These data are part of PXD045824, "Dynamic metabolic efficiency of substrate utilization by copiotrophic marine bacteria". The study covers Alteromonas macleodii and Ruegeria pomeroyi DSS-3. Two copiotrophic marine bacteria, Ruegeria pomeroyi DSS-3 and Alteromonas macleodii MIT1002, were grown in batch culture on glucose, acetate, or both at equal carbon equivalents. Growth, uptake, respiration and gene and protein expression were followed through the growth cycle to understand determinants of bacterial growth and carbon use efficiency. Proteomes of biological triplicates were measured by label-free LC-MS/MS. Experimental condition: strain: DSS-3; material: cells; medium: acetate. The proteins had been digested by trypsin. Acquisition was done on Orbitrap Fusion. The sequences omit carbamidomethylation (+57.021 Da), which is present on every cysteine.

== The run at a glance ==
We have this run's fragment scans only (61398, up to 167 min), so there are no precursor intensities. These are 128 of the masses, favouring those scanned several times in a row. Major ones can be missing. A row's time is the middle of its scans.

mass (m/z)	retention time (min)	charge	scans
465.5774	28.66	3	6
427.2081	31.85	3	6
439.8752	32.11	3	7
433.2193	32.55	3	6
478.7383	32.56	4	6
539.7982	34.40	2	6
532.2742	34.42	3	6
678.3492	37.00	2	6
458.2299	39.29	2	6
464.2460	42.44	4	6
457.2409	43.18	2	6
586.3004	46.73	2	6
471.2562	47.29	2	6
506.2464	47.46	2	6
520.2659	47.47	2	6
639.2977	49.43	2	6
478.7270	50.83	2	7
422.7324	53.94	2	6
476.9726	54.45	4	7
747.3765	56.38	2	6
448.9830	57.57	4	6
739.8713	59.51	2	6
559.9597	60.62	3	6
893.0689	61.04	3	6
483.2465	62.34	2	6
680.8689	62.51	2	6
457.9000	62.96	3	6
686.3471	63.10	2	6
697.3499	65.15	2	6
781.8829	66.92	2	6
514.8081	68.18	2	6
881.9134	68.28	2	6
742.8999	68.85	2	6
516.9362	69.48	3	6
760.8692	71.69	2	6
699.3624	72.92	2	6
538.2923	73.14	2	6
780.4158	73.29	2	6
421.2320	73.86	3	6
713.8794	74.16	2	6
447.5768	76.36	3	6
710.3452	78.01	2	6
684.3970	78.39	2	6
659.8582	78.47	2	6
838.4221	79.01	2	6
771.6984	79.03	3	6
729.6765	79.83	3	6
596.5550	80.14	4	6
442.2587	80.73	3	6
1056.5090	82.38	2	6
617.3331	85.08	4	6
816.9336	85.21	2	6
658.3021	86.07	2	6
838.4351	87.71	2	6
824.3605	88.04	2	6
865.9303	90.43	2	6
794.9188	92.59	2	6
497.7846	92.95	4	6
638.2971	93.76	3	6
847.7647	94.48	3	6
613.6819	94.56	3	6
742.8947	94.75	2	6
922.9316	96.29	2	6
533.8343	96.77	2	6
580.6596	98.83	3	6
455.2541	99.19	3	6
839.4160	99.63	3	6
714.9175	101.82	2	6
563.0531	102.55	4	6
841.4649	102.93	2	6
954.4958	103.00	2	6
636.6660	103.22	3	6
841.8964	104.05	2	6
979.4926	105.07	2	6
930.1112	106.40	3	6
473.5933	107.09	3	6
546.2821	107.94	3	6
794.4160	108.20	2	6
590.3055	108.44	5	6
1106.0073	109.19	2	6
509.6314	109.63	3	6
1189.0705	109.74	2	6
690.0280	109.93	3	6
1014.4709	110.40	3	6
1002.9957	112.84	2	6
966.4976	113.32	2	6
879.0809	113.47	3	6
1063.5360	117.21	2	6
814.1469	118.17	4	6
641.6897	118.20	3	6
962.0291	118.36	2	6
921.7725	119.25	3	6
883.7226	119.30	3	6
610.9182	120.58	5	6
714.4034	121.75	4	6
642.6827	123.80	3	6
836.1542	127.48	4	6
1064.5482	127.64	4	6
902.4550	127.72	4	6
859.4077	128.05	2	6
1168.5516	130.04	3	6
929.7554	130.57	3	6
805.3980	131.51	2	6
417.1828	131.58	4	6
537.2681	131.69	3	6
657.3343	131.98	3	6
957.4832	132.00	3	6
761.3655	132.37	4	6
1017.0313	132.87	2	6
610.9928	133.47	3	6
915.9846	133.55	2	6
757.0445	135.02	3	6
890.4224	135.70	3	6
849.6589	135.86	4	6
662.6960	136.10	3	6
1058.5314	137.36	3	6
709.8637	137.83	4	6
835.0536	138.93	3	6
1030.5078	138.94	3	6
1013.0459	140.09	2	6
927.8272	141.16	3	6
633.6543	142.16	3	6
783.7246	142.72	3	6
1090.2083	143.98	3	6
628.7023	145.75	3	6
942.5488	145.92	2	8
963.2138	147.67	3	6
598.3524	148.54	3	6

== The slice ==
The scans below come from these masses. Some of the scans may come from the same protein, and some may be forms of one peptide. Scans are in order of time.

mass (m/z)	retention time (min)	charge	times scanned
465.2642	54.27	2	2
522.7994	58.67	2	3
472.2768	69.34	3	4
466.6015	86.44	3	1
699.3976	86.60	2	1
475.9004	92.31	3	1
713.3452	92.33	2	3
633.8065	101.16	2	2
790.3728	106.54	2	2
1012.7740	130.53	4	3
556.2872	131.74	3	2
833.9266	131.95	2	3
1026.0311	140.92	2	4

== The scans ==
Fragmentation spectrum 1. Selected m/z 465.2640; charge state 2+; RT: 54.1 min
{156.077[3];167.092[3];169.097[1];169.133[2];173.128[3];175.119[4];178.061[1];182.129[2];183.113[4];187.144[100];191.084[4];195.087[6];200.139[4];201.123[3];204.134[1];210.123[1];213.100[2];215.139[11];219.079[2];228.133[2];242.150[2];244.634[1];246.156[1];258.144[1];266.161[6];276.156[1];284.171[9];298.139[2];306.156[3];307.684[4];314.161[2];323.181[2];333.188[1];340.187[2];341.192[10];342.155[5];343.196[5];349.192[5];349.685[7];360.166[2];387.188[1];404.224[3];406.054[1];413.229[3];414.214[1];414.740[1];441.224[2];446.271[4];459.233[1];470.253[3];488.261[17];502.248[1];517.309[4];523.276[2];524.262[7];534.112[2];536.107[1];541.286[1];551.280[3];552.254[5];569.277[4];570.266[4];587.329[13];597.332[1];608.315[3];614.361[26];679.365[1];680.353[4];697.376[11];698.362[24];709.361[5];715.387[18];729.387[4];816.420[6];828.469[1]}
Interpreted peaks:
y2 +HK	284.171
y3 +G	341.192
y4 +F	488.261
y4 2+	244.634
y5 +V	587.329
y6 +Q	715.387
y7 +I	828.469
y7 2+	414.740
b2 +TI	215.139
b3 +Q	343.196
y2-H2O	266.161
y3-H2O	323.181
y4-H2O	470.253
y6-NH3	698.362
y6-NH3 2+	349.685
a2	187.144
int(GH-CO)	167.092
int(GH)	195.087
int(QV-CO)	200.139
int(QV)	228.133
int(IQ)	242.150
int(FGH)	342.155
int(VFGH)	441.224
ID: TIQVFGHK
P(correct): 0.99
From: inorganic diphosphatase (ppaC, Q5LNQ6)
Probably co-isolated: ISDPASIAR (2+, m/z 465.26): y1 175.119, b2 201.123, y2 246.156, y4 446.271, y5 517.309, y6 614.361, y7 729.387, y8 816.420

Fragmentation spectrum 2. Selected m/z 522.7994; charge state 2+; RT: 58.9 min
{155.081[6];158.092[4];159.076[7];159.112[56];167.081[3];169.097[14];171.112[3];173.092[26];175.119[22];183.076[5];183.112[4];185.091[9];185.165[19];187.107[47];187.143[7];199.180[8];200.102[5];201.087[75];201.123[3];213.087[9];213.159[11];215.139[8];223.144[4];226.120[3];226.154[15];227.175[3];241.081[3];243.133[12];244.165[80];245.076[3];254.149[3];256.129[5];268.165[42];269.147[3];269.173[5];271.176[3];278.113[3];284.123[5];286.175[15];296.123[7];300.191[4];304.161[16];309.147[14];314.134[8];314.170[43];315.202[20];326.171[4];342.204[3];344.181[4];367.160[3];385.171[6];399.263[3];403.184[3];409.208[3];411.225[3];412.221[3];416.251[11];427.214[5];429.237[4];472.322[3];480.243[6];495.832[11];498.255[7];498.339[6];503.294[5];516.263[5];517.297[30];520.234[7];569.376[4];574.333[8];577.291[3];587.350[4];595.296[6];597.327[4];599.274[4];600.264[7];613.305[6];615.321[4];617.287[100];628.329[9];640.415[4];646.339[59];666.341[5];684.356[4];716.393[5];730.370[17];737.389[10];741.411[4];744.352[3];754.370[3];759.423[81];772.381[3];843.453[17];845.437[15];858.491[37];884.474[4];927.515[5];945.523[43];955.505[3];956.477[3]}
Interpreted peaks:
y2 +PK	244.165
y3 +A	315.202
y4 +T	416.251
y5 +T	517.297
y6 +E	646.339
y7 +L	759.423
y8 +V	858.491
y9 +S	945.523
b2 +VS	187.107
b3 +V	286.175
b4 +L	399.263
y2-H2O	226.154
y6-H2O	628.329
y7-H2O	741.411
y9-H2O	927.515
b2-H2O	169.097
b3-H2O	268.165
a2	159.112
int(TA-H2O)	155.081
int(TA)	173.092
int(VL-CO)	185.165
int(VL)	213.159
int(LE-CO)	215.139
int(LE)	243.133
int(SVL)	300.191
int(LET-H2O)	326.171
int(VLE)	342.204
int(LET)	344.181
int(ETTA)	403.184
ID: VSVLETTAPK
P(correct): 0.99
From: inorganic diphosphatase (ppaC, Q5LNQ6)

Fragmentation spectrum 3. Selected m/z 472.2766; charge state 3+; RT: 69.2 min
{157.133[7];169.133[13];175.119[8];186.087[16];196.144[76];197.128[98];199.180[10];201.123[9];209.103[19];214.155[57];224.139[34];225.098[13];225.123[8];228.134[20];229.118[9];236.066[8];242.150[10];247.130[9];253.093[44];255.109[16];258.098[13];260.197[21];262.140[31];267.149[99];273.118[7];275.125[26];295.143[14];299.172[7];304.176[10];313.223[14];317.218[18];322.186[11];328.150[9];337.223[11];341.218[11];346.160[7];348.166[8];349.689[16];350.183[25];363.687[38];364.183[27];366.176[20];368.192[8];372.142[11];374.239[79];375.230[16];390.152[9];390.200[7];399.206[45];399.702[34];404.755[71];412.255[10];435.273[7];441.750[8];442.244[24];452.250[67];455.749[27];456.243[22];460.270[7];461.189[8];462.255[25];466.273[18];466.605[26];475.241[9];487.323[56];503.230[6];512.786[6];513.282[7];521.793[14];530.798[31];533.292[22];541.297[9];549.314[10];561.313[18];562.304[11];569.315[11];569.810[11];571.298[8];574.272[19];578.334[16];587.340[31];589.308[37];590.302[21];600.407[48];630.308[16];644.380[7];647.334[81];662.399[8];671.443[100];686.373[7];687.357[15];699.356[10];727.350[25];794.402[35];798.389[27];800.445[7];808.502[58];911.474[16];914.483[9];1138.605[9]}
Interpreted peaks:
y2 +LK	260.197
y3 +G	317.218
y4 +G	374.239
y5 +I	487.323
y6 +L	600.407
y7 +A	671.443
y8 +H	808.502
y8 2+	404.755
y10 2+ +DH	530.798
y11 2+ +I	587.340
b2 +QI	242.150
y10-H2O 2+	521.793
y11-H2O 2+	578.334
b2-H2O	224.139
b2-NH3	225.123
b3-H2O	337.223
b4-H2O	452.250
b5-H2O	589.308
b6-NH3	727.350
b6-H2O 2+	363.687
b6-NH3 2+	364.183
b7-NH3	798.389
b7-H2O 2+	399.206
b7-NH3 2+	399.702
b8-NH3	911.474
b8-H2O 2+	455.749
b8-NH3 2+	456.243
b9-NH3 2+	512.786
b10-NH3 2+	541.297
b11-NH3	1138.605
b11-H2O 2+	569.315
a2	214.155
parent-H2O 3+	466.273
parent-NH3 3+	466.605
int(ID-CO)	201.123
int(HA)	209.103
int(DH-CO)	225.098
int(IGG)	228.134
int(ID)	229.118
int(HH-CO)	247.130
int(DH)	253.093
int(HH)	275.125
int(HAL)	322.186
int(LIGG)	341.218
int(HHA)	346.160
int(IDH)	366.176
int(DHH)	390.152
int(HALI)	435.273
int(DHHA)	461.189
ID: QIIDHHALIGGLK
P(correct): 0.99
From: inorganic diphosphatase (ppaC, Q5LNQ6)

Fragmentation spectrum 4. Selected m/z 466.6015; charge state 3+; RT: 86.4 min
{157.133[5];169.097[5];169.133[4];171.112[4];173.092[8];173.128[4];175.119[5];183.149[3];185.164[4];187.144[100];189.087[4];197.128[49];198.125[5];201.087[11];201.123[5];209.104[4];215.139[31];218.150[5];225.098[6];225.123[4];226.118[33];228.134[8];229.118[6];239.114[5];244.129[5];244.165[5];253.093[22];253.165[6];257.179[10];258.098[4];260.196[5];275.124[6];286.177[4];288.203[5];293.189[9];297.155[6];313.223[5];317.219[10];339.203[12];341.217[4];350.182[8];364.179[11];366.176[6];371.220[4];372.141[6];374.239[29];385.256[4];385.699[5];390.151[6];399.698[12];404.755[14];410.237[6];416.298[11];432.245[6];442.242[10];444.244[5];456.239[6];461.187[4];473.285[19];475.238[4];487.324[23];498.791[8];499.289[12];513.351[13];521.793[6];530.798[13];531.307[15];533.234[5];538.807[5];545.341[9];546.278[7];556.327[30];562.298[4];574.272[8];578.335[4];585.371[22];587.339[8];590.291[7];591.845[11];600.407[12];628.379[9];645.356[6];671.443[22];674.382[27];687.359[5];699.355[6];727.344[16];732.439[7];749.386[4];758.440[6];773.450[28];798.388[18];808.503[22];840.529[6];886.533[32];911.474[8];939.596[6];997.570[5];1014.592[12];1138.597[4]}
Compared with scan 3, the neutral mass is about 17.03 Da lighter. The peaks in common include that scan's y4, y5, y6, y7, y8, y8 2+, y10 2+ and y11 2+. Moved by the same mass: that scan's b2 to 225.123.
Interpreted peaks:
y2 +LK	260.196
y3 +G	317.219
y4 +G	374.239
y5 +I	487.324
y5 2+	244.165
y6 +L	600.407
y7 +A	671.443
y8 +H	808.503
y8 2+	404.755
y9 2+ +H	473.285
y10 2+ +D	530.798
y11 2+ +I	587.339
b2 +(pyro)-QI	225.123
b5 +IDH	590.291
b6 2+ +H	364.179
b7 +A	798.388
b7 2+	399.698
b8 +L	911.474
b8 2+	456.239
b11 +IGG	1138.597
y10-H2O 2+	521.793
y11-H2O 2+	578.335
a2	197.128
a5	562.298
int(IGG)	228.134
int(LIGG)	341.217
int(IDH)	366.176
int(DHH)	390.151
int(DHHA)	461.187
ID: (pyro)-QIIDHHALIGGLK
P(correct): 0.99
From: inorganic diphosphatase (ppaC, Q5LNQ6)
Probably co-isolated: TLAPQLVEELRK (3+, m/z 466.28): b2 215.139, b3 286.177, y3 416.298, y4 545.341, y5 674.382, y6 773.450, y7 886.533, y8 1014.592

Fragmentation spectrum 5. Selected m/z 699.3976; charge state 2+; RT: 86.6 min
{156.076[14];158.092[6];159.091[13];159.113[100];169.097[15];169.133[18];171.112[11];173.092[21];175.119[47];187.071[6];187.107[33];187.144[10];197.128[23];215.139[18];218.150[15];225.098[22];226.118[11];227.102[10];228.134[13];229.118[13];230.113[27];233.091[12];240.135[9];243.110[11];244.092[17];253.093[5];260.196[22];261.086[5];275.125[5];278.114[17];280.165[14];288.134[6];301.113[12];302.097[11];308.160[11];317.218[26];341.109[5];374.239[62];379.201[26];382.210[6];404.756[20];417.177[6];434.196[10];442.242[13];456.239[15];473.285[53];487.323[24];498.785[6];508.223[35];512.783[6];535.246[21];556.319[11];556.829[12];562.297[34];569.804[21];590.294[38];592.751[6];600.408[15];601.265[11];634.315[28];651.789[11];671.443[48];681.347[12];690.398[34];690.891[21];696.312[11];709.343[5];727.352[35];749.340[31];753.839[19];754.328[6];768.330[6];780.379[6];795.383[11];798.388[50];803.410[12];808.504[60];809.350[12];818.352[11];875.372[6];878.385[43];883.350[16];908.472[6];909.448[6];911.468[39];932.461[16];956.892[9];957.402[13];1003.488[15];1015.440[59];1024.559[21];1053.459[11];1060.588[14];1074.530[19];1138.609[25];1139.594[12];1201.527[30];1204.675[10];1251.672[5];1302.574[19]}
The same neutral mass as scan 4, in a different charge state and at about the same time. The peaks in common include that scan's y3, y4, y5, y6, y7, y8, y8 2+ and y9 2+.
Interpreted peaks:
y2 +LK	260.196
y3 +G	317.218
y4 +G	374.239
y5 +I	487.323
y6 +L	600.408
y7 +A	671.443
y8 +H	808.504
y8 2+	404.756
y9 2+ +H	473.285
y10 +D	1060.588
b5	590.294
b6 +H	727.352
b7 +A	798.388
b8 +L	911.468
b8 2+	456.239
b9 +I	1024.559
b9 2+	512.783
b11 +GG	1138.609
b11 2+	569.804
b12 +L	1251.672
b6-H2O	709.343
b7-H2O	780.379
a2	197.128
a5	562.297
parent-H2O 2+	690.398
parent-NH3 2+	690.891
int(IGG)	228.134
ID: (pyro)-QIIDHHALIGGLK
P(correct): 0.99
From: inorganic diphosphatase (ppaC, Q5LNQ6)
Probably co-isolated: SVYNEGFTWHEDVTSGDR (3+, m/z 700.31): y1 175.119, b2 187.107, y4 434.196, y5 535.246, y6 634.315, y7 749.340, y8 878.385, y9 1015.440, y10 1201.527, y11 1302.574

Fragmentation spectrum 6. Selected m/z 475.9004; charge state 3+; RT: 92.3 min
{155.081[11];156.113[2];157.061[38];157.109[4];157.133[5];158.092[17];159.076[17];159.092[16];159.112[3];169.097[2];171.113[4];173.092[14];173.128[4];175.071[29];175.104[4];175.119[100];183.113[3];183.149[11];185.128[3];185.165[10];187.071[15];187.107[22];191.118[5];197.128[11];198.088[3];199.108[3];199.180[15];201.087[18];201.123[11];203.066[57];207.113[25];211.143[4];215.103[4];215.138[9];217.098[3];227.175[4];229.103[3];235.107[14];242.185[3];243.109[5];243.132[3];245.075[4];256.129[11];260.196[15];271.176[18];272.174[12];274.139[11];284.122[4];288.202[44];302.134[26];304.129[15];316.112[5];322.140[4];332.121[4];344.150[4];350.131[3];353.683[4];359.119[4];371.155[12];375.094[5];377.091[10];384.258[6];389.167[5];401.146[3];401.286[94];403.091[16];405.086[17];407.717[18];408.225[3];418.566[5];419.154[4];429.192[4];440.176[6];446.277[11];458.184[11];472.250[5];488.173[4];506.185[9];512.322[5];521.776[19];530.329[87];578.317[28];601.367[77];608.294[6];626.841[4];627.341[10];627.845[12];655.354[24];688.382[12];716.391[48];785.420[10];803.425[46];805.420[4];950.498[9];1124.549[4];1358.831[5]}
Interpreted peaks:
y1 +R	175.119
y2 +L	288.202
y3 +L	401.286
y4 +E	530.329
y5 +A	601.367
y6 +D	716.391
y7 +S	803.425
y8 +F	950.498
y10 +SS	1124.549
b2 +SD	203.066
b3 +V	302.134
b4 +S	389.167
y1-H2O	157.109
y1-NH3	158.092
y2-NH3	271.176
y3-NH3	384.258
y4-H2O	512.322
y7-H2O	785.420
b3-H2O	284.122
b4-H2O	371.155
b5-H2O	458.184
a2	175.071
a3	274.139
int(DA-CO)	159.076
int(VS-CO)	159.112
int(VS-H2O)	169.097
int(AE-CO)	173.092
int(DA)	187.071
int(VS)	187.107
int(LL-CO)	199.180
int(AE)	201.087
int(SF-CO)	207.113
int(DV)	215.103
int(EL-CO)	215.138
int(SF-H2O)	217.098
int(LL)	227.175
int(SF)	235.107
int(EL)	243.132
int(SSF-H2O)	304.129
int(DAE)	316.112
int(SSF)	322.140
int(FSD-H2O)	332.121
int(FSD)	350.131
ID: SDVSSFSDAELLR
P(correct): 0.99
From: inorganic diphosphatase (ppaC, Q5LNQ6)

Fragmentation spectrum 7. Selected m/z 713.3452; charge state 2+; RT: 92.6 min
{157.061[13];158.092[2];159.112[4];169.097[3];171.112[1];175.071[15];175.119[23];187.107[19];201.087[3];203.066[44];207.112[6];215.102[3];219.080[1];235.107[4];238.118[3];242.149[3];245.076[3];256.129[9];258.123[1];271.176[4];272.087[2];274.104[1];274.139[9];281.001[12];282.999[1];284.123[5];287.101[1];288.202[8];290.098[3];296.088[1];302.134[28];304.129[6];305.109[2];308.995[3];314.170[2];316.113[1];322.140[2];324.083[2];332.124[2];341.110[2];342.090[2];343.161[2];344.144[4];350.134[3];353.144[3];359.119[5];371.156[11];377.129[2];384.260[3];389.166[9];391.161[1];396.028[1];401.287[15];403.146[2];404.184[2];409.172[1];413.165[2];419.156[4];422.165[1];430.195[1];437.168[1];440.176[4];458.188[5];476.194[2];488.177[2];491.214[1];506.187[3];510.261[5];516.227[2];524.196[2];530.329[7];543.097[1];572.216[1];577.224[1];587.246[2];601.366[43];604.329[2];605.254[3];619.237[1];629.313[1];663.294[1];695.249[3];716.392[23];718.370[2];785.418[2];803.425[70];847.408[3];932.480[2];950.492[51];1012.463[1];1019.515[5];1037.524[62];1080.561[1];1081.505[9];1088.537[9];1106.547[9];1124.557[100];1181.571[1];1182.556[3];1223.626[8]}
The same neutral mass as scan 6, in a different charge state and at about the same time. The peaks in common include that scan's y2, y3, y4, y5, y6, y7, y8 and y10.
Interpreted peaks:
y1 +R	175.119
y2 +L	288.202
y3 +L	401.287
y4 +E	530.329
y5 +A	601.366
y6 +D	716.392
y7 +S	803.425
y8 +F	950.492
y9 +S	1037.524
y10 +S	1124.557
y11 +V	1223.626
b2 +SD	203.066
b3 +V	302.134
b4 +S	389.166
b5 +S	476.194
y1-NH3	158.092
y2-NH3	271.176
y3-NH3	384.260
y7-H2O	785.418
y8-H2O	932.480
y9-H2O	1019.515
y9-H2O 2+	510.261
y10-H2O	1106.547
b3-H2O	284.123
b4-H2O	371.156
b5-H2O	458.188
b6-H2O	605.254
a2	175.071
a3	274.139
int(VS-CO)	159.112
int(VS-H2O)	169.097
int(VS)	187.107
int(AE)	201.087
int(SF-CO)	207.112
int(DV)	215.102
int(SF)	235.107
int(SDA)	274.104
int(SSF-H2O)	304.129
int(AEL)	314.170
int(DAE)	316.113
int(SSF)	322.140
int(FSD-H2O)	332.124
int(FSD)	350.134
int(SDAE)	403.146
int(SSFS)	409.172
int(SFSD)	437.168
ID: SDVSSFSDAELLR
P(correct): 0.99
From: inorganic diphosphatase (ppaC, Q5LNQ6)

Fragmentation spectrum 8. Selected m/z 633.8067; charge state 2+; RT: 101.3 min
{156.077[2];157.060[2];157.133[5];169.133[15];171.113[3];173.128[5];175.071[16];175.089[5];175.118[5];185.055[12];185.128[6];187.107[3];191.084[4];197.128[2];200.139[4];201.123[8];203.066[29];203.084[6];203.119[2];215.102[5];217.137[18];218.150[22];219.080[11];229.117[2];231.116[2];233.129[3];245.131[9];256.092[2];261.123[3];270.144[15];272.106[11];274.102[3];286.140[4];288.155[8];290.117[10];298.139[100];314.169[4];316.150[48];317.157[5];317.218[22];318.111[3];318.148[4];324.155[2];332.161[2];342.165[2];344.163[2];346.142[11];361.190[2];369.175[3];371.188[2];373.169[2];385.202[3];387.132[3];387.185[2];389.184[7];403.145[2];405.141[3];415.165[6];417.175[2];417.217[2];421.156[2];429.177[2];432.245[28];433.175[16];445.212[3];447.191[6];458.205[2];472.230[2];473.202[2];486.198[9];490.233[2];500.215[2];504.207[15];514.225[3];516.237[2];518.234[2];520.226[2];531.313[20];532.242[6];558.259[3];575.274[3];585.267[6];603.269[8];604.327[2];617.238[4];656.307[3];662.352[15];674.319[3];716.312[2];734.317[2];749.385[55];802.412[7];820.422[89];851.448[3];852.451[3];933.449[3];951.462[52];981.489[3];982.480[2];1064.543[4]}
Interpreted peaks:
y2 +AK	218.150
y3 +V	317.218
y4 +D	432.245
y5 +V	531.313
y6 +M	662.352
y7 +S	749.385
y8 +A	820.422
y9 +M	951.462
y10 +L	1064.543
b2 +DS	203.066
b3 +L	316.150
b4 +M	447.191
y2-H2O	200.139
y2-NH3	201.123
y8-H2O	802.412
y9-H2O	933.449
b2-H2O	185.055
b3-H2O	298.139
b4-H2O	429.177
b5-H2O	500.215
a2	175.071
a3	288.155
int(VA)	171.113
int(MA-CO)	175.089
int(VD-CO)	187.107
int(SM-CO)	191.084
int(MA)	203.084
int(MV-CO)	203.119
int(VD)	215.102
int(LM-CO)	217.137
int(SM)	219.080
int(MV)	231.116
int(LM)	245.131
int(MAS-H2O)	272.106
int(DVA)	286.140
int(MAS)	290.117
int(VDV)	314.169
int(SMV)	318.148
int(SLM)	332.161
int(MVD)	346.142
int(ASMV)	389.184
int(MASM)	421.156
int(SMVD)	433.175
int(MVDV)	445.212
ID: DSLMASMVDVAK
P(correct): 0.99
From: inorganic diphosphatase (ppaC, Q5LNQ6)

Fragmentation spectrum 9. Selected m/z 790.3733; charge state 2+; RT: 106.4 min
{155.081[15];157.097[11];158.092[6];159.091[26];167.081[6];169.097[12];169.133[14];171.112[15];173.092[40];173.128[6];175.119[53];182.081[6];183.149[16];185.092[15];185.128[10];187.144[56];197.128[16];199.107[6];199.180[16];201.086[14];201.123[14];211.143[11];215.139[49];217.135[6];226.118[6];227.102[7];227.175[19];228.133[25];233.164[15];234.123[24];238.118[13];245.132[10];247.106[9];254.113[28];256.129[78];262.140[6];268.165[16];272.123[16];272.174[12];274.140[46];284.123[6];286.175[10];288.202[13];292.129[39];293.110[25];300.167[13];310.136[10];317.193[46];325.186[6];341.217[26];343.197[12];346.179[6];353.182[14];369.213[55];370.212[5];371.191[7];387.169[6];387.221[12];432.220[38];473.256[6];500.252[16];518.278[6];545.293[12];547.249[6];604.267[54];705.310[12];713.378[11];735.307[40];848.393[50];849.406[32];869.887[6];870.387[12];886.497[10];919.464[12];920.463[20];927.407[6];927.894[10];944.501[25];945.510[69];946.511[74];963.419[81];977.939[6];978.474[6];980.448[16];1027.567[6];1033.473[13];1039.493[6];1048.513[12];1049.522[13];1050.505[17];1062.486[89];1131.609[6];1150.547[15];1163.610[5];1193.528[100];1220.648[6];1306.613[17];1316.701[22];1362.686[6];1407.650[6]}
Interpreted peaks:
y1 +R	175.119
y3 +AA	317.193
y4 +D	432.220
y5 +D	547.249
y6 +G	604.267
y7 +M	735.307
y8 +L	848.393
y9 +D	963.419
y10 +V	1062.486
y11 +M	1193.528
y12 +I	1306.613
y13 +T	1407.650
b2 +TA	173.092
b3 +T	274.140
b4 +I	387.221
y1-NH3	158.092
y3-NH3	300.167
b2-H2O	155.081
b3-H2O	256.129
b4-H2O	369.213
b5-H2O	500.252
int(TI-CO)	187.144
int(TI-H2O)	197.128
int(TI)	215.139
int(IM-CO)	217.135
int(IM)	245.132
int(ATI-H2O)	268.165
int(ATI)	286.175
int(TIM)	346.179
ID: TATIMVDLMGDDAAR
P(correct): 0.99
From: inorganic diphosphatase (ppaC, Q5LNQ6)

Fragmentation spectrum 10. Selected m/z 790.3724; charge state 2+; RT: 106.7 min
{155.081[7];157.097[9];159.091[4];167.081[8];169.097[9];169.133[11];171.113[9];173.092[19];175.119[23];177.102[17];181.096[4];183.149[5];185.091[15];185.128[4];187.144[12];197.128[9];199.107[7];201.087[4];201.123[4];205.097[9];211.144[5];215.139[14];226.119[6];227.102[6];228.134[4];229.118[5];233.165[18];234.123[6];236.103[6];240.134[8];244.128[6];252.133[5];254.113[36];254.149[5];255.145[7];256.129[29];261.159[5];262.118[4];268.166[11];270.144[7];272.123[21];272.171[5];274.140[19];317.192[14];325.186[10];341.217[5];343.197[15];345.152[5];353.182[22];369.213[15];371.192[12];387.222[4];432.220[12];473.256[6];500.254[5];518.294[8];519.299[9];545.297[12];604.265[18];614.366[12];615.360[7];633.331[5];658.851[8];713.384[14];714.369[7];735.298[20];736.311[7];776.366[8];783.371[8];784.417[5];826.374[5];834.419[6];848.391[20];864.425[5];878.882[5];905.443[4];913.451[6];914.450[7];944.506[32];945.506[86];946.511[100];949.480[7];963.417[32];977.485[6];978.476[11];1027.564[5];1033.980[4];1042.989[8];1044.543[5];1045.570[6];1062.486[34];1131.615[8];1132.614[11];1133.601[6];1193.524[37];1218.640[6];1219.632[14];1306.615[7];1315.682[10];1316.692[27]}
Same precursor as scan 9 and at about the same time. Recurring here: that scan's y4, y6, y7, y8, y9, y10, y11 and y12.
Interpreted peaks:
y1 +R	175.119
y3 +AA	317.192
y4 +D	432.220
y6 +GD	604.265
y7 +M	735.298
y8 +L	848.391
y9 +D	963.417
y10 +V	1062.486
y11 +M	1193.524
y12 +I	1306.615
b2 +TA	173.092
b3 +T	274.140
b4 +I	387.222
b2-H2O	155.081
b3-H2O	256.129
b4-H2O	369.213
b5-H2O	500.254
ID: TATIMVDLMGDDAAR
P(correct): 0.99
From: inorganic diphosphatase (ppaC, Q5LNQ6)

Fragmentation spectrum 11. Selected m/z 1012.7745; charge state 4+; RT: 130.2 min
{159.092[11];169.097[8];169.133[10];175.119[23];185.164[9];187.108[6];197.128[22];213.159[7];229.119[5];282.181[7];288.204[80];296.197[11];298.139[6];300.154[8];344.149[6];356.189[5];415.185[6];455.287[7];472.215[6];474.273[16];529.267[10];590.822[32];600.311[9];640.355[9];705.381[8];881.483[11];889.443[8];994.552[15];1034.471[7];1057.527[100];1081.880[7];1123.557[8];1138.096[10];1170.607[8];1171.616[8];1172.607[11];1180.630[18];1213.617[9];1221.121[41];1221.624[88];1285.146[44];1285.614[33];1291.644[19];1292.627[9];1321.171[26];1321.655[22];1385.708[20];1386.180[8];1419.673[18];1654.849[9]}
Interpreted peaks:
y1 +R	175.119
y2 +I	288.204
y4 +AD	474.273
y8	889.443
y10 +PA	1057.527
y10 2+	529.267
y11 +L	1170.607
y12 +E(na)	1321.655
y22 2+	1172.607
y23 2+ +P	1221.121
y25 2+ +GA	1285.146
b4	472.215
b5 +K	600.311
b8 +PAI	881.483
b11 +IAD	1180.630
b11 2+	590.822
b12 2+ +V	640.355
int(PA)	169.097
int(PV-CO)	169.133
int(VI-CO)	185.164
int(SV)	187.108
int(PV)	197.128
int(VI)	213.159
int(LD)	229.119
int(PAI)	282.181
int(PVV)	296.197
int(IAD)	300.154
int(ADVE)	415.185
imm. W	159.092
y11 isotope	1171.616
y23 2+ isotope	1221.624
ID: WGLDKPAIIADVEAGAPVVIVDTNNPAELPASVNDADIR, carrying a sodium ion in place of a proton (+21.982 Da) at an undetermined site
P(correct): 0.40
From: inorganic diphosphatase (ppaC, Q5LNQ6), if the peptide is right

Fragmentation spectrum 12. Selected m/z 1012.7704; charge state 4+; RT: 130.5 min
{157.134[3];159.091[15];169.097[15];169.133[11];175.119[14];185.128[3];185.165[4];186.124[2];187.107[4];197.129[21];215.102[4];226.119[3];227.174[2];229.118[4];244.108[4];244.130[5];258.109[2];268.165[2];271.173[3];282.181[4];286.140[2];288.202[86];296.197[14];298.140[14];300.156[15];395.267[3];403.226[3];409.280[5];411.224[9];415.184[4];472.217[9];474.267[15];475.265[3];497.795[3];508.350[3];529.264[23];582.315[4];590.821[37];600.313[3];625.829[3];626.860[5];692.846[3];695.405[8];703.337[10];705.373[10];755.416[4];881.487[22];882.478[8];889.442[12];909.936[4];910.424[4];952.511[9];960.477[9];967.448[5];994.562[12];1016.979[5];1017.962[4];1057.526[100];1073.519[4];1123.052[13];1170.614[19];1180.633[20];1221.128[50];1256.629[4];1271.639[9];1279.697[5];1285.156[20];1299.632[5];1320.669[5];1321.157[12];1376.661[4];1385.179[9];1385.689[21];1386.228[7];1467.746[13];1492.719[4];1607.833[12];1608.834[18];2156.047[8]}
Interpreted peaks:
y1 +R	175.119
y2 +I	288.202
y3 +D	403.226
y4 +A	474.267
y6 +ND	703.337
y8 +SV	889.442
y9 +A	960.477
y10 +P	1057.526
y10 2+	529.264
y11 +L	1170.614
y12 +E	1299.632
y14 +PA	1467.746
y18 2+	967.448
y19 2+ +V	1016.979
y20 2+ +I	1073.519
y21 2+ +V	1123.052
y23 2+ +PV	1221.128
y24 2+ +A	1256.629
y25 2+ +G	1285.156
y26 2+ +A	1320.669
y27 2+ +E	1385.179
b2 +WG	244.108
b4 +LD	472.217
b5 +K	600.313
b8 +PAI	881.487
b9 +I	994.562
b9 2+	497.795
b11 +AD	1180.633
b11 2+	590.821
b12 +V	1279.697
b16	1607.833
y2-NH3	271.173
y5-H2O 2+	286.140
y27-NH3 2+	1376.661
b5-H2O	582.315
int(AI-CO)	157.134
int(PA)	169.097
int(PV-CO)	169.133
int(AI)	185.128
int(SV)	187.107
int(PV)	197.129
int(DV)	215.102
int(GAP)	226.119
int(II)	227.174
int(LD)	229.118
int(DK)	244.130
int(EAG)	258.109
int(APV)	268.165
int(PAI)	282.181
int(PVV)	296.197
int(PAE)	298.140
int(IAD)	300.156
int(PAII)	395.267
int(PVVI)	409.280
int(PAEL)	411.224
int(ADVE)	415.184
int(PVVIV)	508.350
imm. W	159.091
y27 2+ isotope	1385.689
b16 isotope	1608.834
ID: WGLDKPAIIADVEAGAPVVIVDTNNPAELPASVNDADIR with a sodium ion in place of a proton (+21.982 Da) (unlocalised)
P(correct): 0.90
From: inorganic diphosphatase (ppaC, Q5LNQ6)

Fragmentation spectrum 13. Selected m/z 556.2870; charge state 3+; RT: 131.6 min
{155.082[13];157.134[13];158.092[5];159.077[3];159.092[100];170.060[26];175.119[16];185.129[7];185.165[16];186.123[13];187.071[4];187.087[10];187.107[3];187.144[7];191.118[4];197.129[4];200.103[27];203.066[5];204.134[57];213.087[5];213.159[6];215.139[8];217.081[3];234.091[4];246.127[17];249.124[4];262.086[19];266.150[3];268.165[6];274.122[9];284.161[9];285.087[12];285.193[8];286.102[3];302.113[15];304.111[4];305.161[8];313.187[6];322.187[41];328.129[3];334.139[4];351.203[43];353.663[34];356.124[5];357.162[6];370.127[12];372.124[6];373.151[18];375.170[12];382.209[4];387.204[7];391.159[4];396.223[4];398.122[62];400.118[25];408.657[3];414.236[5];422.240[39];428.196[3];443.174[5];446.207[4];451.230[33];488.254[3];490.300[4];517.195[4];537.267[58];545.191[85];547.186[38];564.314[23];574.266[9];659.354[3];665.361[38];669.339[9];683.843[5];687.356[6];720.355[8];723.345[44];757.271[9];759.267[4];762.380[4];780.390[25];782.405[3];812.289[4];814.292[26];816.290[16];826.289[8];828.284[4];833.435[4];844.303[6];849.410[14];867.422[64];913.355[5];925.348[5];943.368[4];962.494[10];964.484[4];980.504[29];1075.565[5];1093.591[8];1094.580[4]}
Interpreted peaks:
y1 +R	175.119
y2 +F	322.187
y3 +E	451.230
y4 +L	564.314
y5 +T	665.361
y6 +D	780.390
y7 +S	867.422
y8 +L	980.504
y9 +I	1093.591
b3 +GAA	200.103
b4 +L	313.187
b5 +T	414.236
b6 +C	574.266
b7 +I	687.356
y1-NH3	158.092
y2-NH3	305.161
y6-H2O	762.380
y7-H2O	849.410
y8-H2O	962.494
b5-H2O	396.223
b7-H2O	669.339
a4	285.193
a7	659.354
int(LTC-H2O)	357.162
int(LTC)	375.170
int(CIL)	387.204
int(ALTC)	446.207
int(LTCI)	488.254
ID: GAALTCILSDTLEFR
P(correct): 0.99
From: inorganic diphosphatase (ppaC, Q5LNQ6)

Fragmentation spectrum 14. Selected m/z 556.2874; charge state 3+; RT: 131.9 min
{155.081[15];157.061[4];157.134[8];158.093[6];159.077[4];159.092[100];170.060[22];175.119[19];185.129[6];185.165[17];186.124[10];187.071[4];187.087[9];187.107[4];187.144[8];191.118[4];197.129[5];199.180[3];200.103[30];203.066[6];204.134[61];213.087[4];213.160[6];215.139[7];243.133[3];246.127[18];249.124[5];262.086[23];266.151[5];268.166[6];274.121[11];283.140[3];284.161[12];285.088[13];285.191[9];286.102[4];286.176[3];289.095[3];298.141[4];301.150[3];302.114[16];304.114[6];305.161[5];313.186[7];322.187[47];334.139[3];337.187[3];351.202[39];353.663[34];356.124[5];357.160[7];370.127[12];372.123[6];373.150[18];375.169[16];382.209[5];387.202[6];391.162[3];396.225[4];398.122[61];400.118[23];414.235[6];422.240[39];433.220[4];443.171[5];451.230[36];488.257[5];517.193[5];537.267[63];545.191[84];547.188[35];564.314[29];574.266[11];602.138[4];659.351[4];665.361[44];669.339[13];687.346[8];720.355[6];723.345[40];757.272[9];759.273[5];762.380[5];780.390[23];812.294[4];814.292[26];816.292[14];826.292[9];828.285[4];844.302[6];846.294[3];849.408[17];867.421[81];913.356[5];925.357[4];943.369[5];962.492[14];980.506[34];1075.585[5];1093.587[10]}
Same precursor as scan 13 and at about the same time. Recurring here: that scan's y2, y3, y4, y5, y6, y7, y8 and y9.
Interpreted peaks:
y1 +R	175.119
y2 +F	322.187
y3 +E	451.230
y4 +L	564.314
y5 +T	665.361
y6 +D	780.390
y7 +S	867.421
y8 +L	980.506
y9 +I	1093.587
b3 +GAA	200.103
b4 +L	313.186
b5 +T	414.235
b6 +C	574.266
b7 +I	687.346
y1-NH3	158.093
y2-NH3	305.161
y3-H2O	433.220
y6-H2O	762.380
y7-H2O	849.408
y8-H2O	962.492
y9-H2O	1075.585
b5-H2O	396.225
b7-H2O	669.339
a4	285.191
a7	659.351
int(ALT-H2O)	268.166
int(SDT-H2O)	286.102
int(ALT)	286.176
int(SDT)	304.114
int(LTC-H2O)	357.160
int(LTC)	375.169
int(LTCI)	488.257
ID: GAALTCILSDTLEFR
P(correct): 0.99
From: inorganic diphosphatase (ppaC, Q5LNQ6)

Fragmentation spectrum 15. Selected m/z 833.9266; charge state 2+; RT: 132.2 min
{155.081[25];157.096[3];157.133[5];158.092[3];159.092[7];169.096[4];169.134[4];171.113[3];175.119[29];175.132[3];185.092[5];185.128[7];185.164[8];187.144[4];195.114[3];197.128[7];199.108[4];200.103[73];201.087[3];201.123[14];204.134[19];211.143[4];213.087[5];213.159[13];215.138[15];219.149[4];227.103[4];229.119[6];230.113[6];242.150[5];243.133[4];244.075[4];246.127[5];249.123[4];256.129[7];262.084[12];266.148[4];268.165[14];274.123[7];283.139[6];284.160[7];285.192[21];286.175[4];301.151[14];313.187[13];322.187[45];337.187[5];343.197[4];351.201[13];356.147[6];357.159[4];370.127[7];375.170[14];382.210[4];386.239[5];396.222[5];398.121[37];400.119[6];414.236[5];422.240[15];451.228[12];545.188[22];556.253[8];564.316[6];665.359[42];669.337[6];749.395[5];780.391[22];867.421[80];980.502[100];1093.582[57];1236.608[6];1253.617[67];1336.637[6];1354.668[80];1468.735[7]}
Same neutral mass as scan 13, at another charge. The peaks in common include that scan's y2, y3, y4, y5, y6, y7, y8 and y9.
Interpreted peaks:
y1 +R	175.119
y2 +F	322.187
y3 +E	451.228
y4 +L	564.316
y5 +T	665.359
y6 +D	780.391
y7 +S	867.421
y8 +L	980.502
y9 +I	1093.582
y10 +C	1253.617
y11 +T	1354.668
b3 +GAA	200.103
b4 +L	313.187
b5 +T	414.236
y1-NH3	158.092
b5-H2O	396.222
b6-H2O	556.253
b7-H2O	669.337
a4	285.192
a5	386.239
int(AL-CO)	157.133
int(AL)	185.128
int(LT-CO)	187.144
int(LT-H2O)	197.128
int(LS)	201.123
int(LT)	215.138
int(LE)	243.133
int(TC-H2O)	244.075
int(CI-CO)	246.127
int(TC)	262.084
int(ALT-H2O)	268.165
int(CI)	274.123
int(ALT)	286.175
int(LTC-H2O)	357.159
int(LTC)	375.170
ID: GAALTCILSDTLEFR
P(correct): 0.99
From: inorganic diphosphatase (ppaC, Q5LNQ6)

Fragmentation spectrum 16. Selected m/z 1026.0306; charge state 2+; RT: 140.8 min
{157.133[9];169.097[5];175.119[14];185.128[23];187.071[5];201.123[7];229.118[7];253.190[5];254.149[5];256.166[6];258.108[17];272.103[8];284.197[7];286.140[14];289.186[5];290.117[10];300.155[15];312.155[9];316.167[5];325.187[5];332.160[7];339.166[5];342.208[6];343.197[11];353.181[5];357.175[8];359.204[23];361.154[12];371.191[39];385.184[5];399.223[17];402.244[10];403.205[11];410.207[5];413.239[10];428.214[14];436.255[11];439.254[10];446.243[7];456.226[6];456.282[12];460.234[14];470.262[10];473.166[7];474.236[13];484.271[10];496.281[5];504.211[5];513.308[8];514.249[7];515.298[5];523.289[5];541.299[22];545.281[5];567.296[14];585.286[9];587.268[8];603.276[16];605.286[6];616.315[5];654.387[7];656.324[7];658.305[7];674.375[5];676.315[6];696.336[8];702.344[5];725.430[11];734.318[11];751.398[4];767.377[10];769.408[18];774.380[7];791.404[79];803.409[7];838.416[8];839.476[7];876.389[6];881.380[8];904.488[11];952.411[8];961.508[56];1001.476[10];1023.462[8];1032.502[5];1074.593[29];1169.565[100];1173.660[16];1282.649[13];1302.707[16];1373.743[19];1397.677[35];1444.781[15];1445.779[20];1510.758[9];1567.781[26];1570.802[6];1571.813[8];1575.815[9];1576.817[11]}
Interpreted peaks:
y3 +AAK	289.186
y4 +F	436.255
y5 +M	567.296
y6 +E	696.336
y7 +A	767.377
y8 +A	838.416
y9 +Y	1001.476
y11 +PA	1169.565
y11 2+	585.286
y12 +I	1282.649
y13 +D	1397.677
y14 +I	1510.758
y15 +G	1567.781
b2 +LA	185.128
b3 +A	256.166
b4 +D	371.191
b5 +L	484.271
b6 +G	541.299
b7 +I	654.387
b8 +D	769.408
y2-NH3	201.123
b4-H2O	353.181
b6-H2O	523.289
b8-H2O	751.398
a2	157.133
a4	343.197
a5	456.282
int(AAD)	258.108
int(LGI)	284.197
int(DLG)	286.140
int(ADL)	300.155
int(PAY)	332.160
int(ADLG)	357.175
int(DLGI)	399.223
int(IDIP)	439.254
int(PAYAA)	474.236
int(PAYAAE)	603.276
ID: LAADLGIDIPAYAAEMFAAK
P(correct): 0.99
From: inorganic diphosphatase (ppaC, Q5LNQ6)
Probably co-isolated: VVPMEDMPFLADGTPVDFCLNPLGVPSR (3+, m/z 1025.16): y1 175.119, y3 359.204, y7 725.430, y8 839.476, y14 1570.802

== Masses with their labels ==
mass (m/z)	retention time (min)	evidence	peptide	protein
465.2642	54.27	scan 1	TIQVFGHK	ppaC
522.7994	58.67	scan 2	VSVLETTAPK	ppaC
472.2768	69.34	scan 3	QIIDHHALIGGLK	ppaC
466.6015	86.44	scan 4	(pyro)-QIIDHHALIGGLK	ppaC
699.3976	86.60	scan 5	(pyro)-QIIDHHALIGGLK	ppaC
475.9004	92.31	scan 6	SDVSSFSDAELLR	ppaC
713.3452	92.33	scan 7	SDVSSFSDAELLR	ppaC
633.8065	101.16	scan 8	DSLMASMVDVAK	ppaC
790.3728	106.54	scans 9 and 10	TATIMVDLMGDDAAR	ppaC
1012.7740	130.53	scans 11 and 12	WGLDKPAIIADVEAGAPVVIVDTNNPAELPASVNDADIR + a sodium ion in place of a proton (+21.982 Da) (site open)	ppaC
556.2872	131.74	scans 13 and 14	GAALTCILSDTLEFR	ppaC
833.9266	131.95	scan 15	GAALTCILSDTLEFR	ppaC
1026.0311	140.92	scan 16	LAADLGIDIPAYAAEMFAAK	ppaC

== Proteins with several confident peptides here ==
- Scans 1, 2, 3, 4, 5, 6, 7, 8, 9, 10, 12, 13, 14, 15 and 16: 9 peptides of inorganic diphosphatase (ppaC, Q5LNQ6). These scans cover residues 2-9, 53-104, 119-133, 140-154, 169-201, 216-225 and 232-243 of its 306 residues. Scan 11 may belong here too.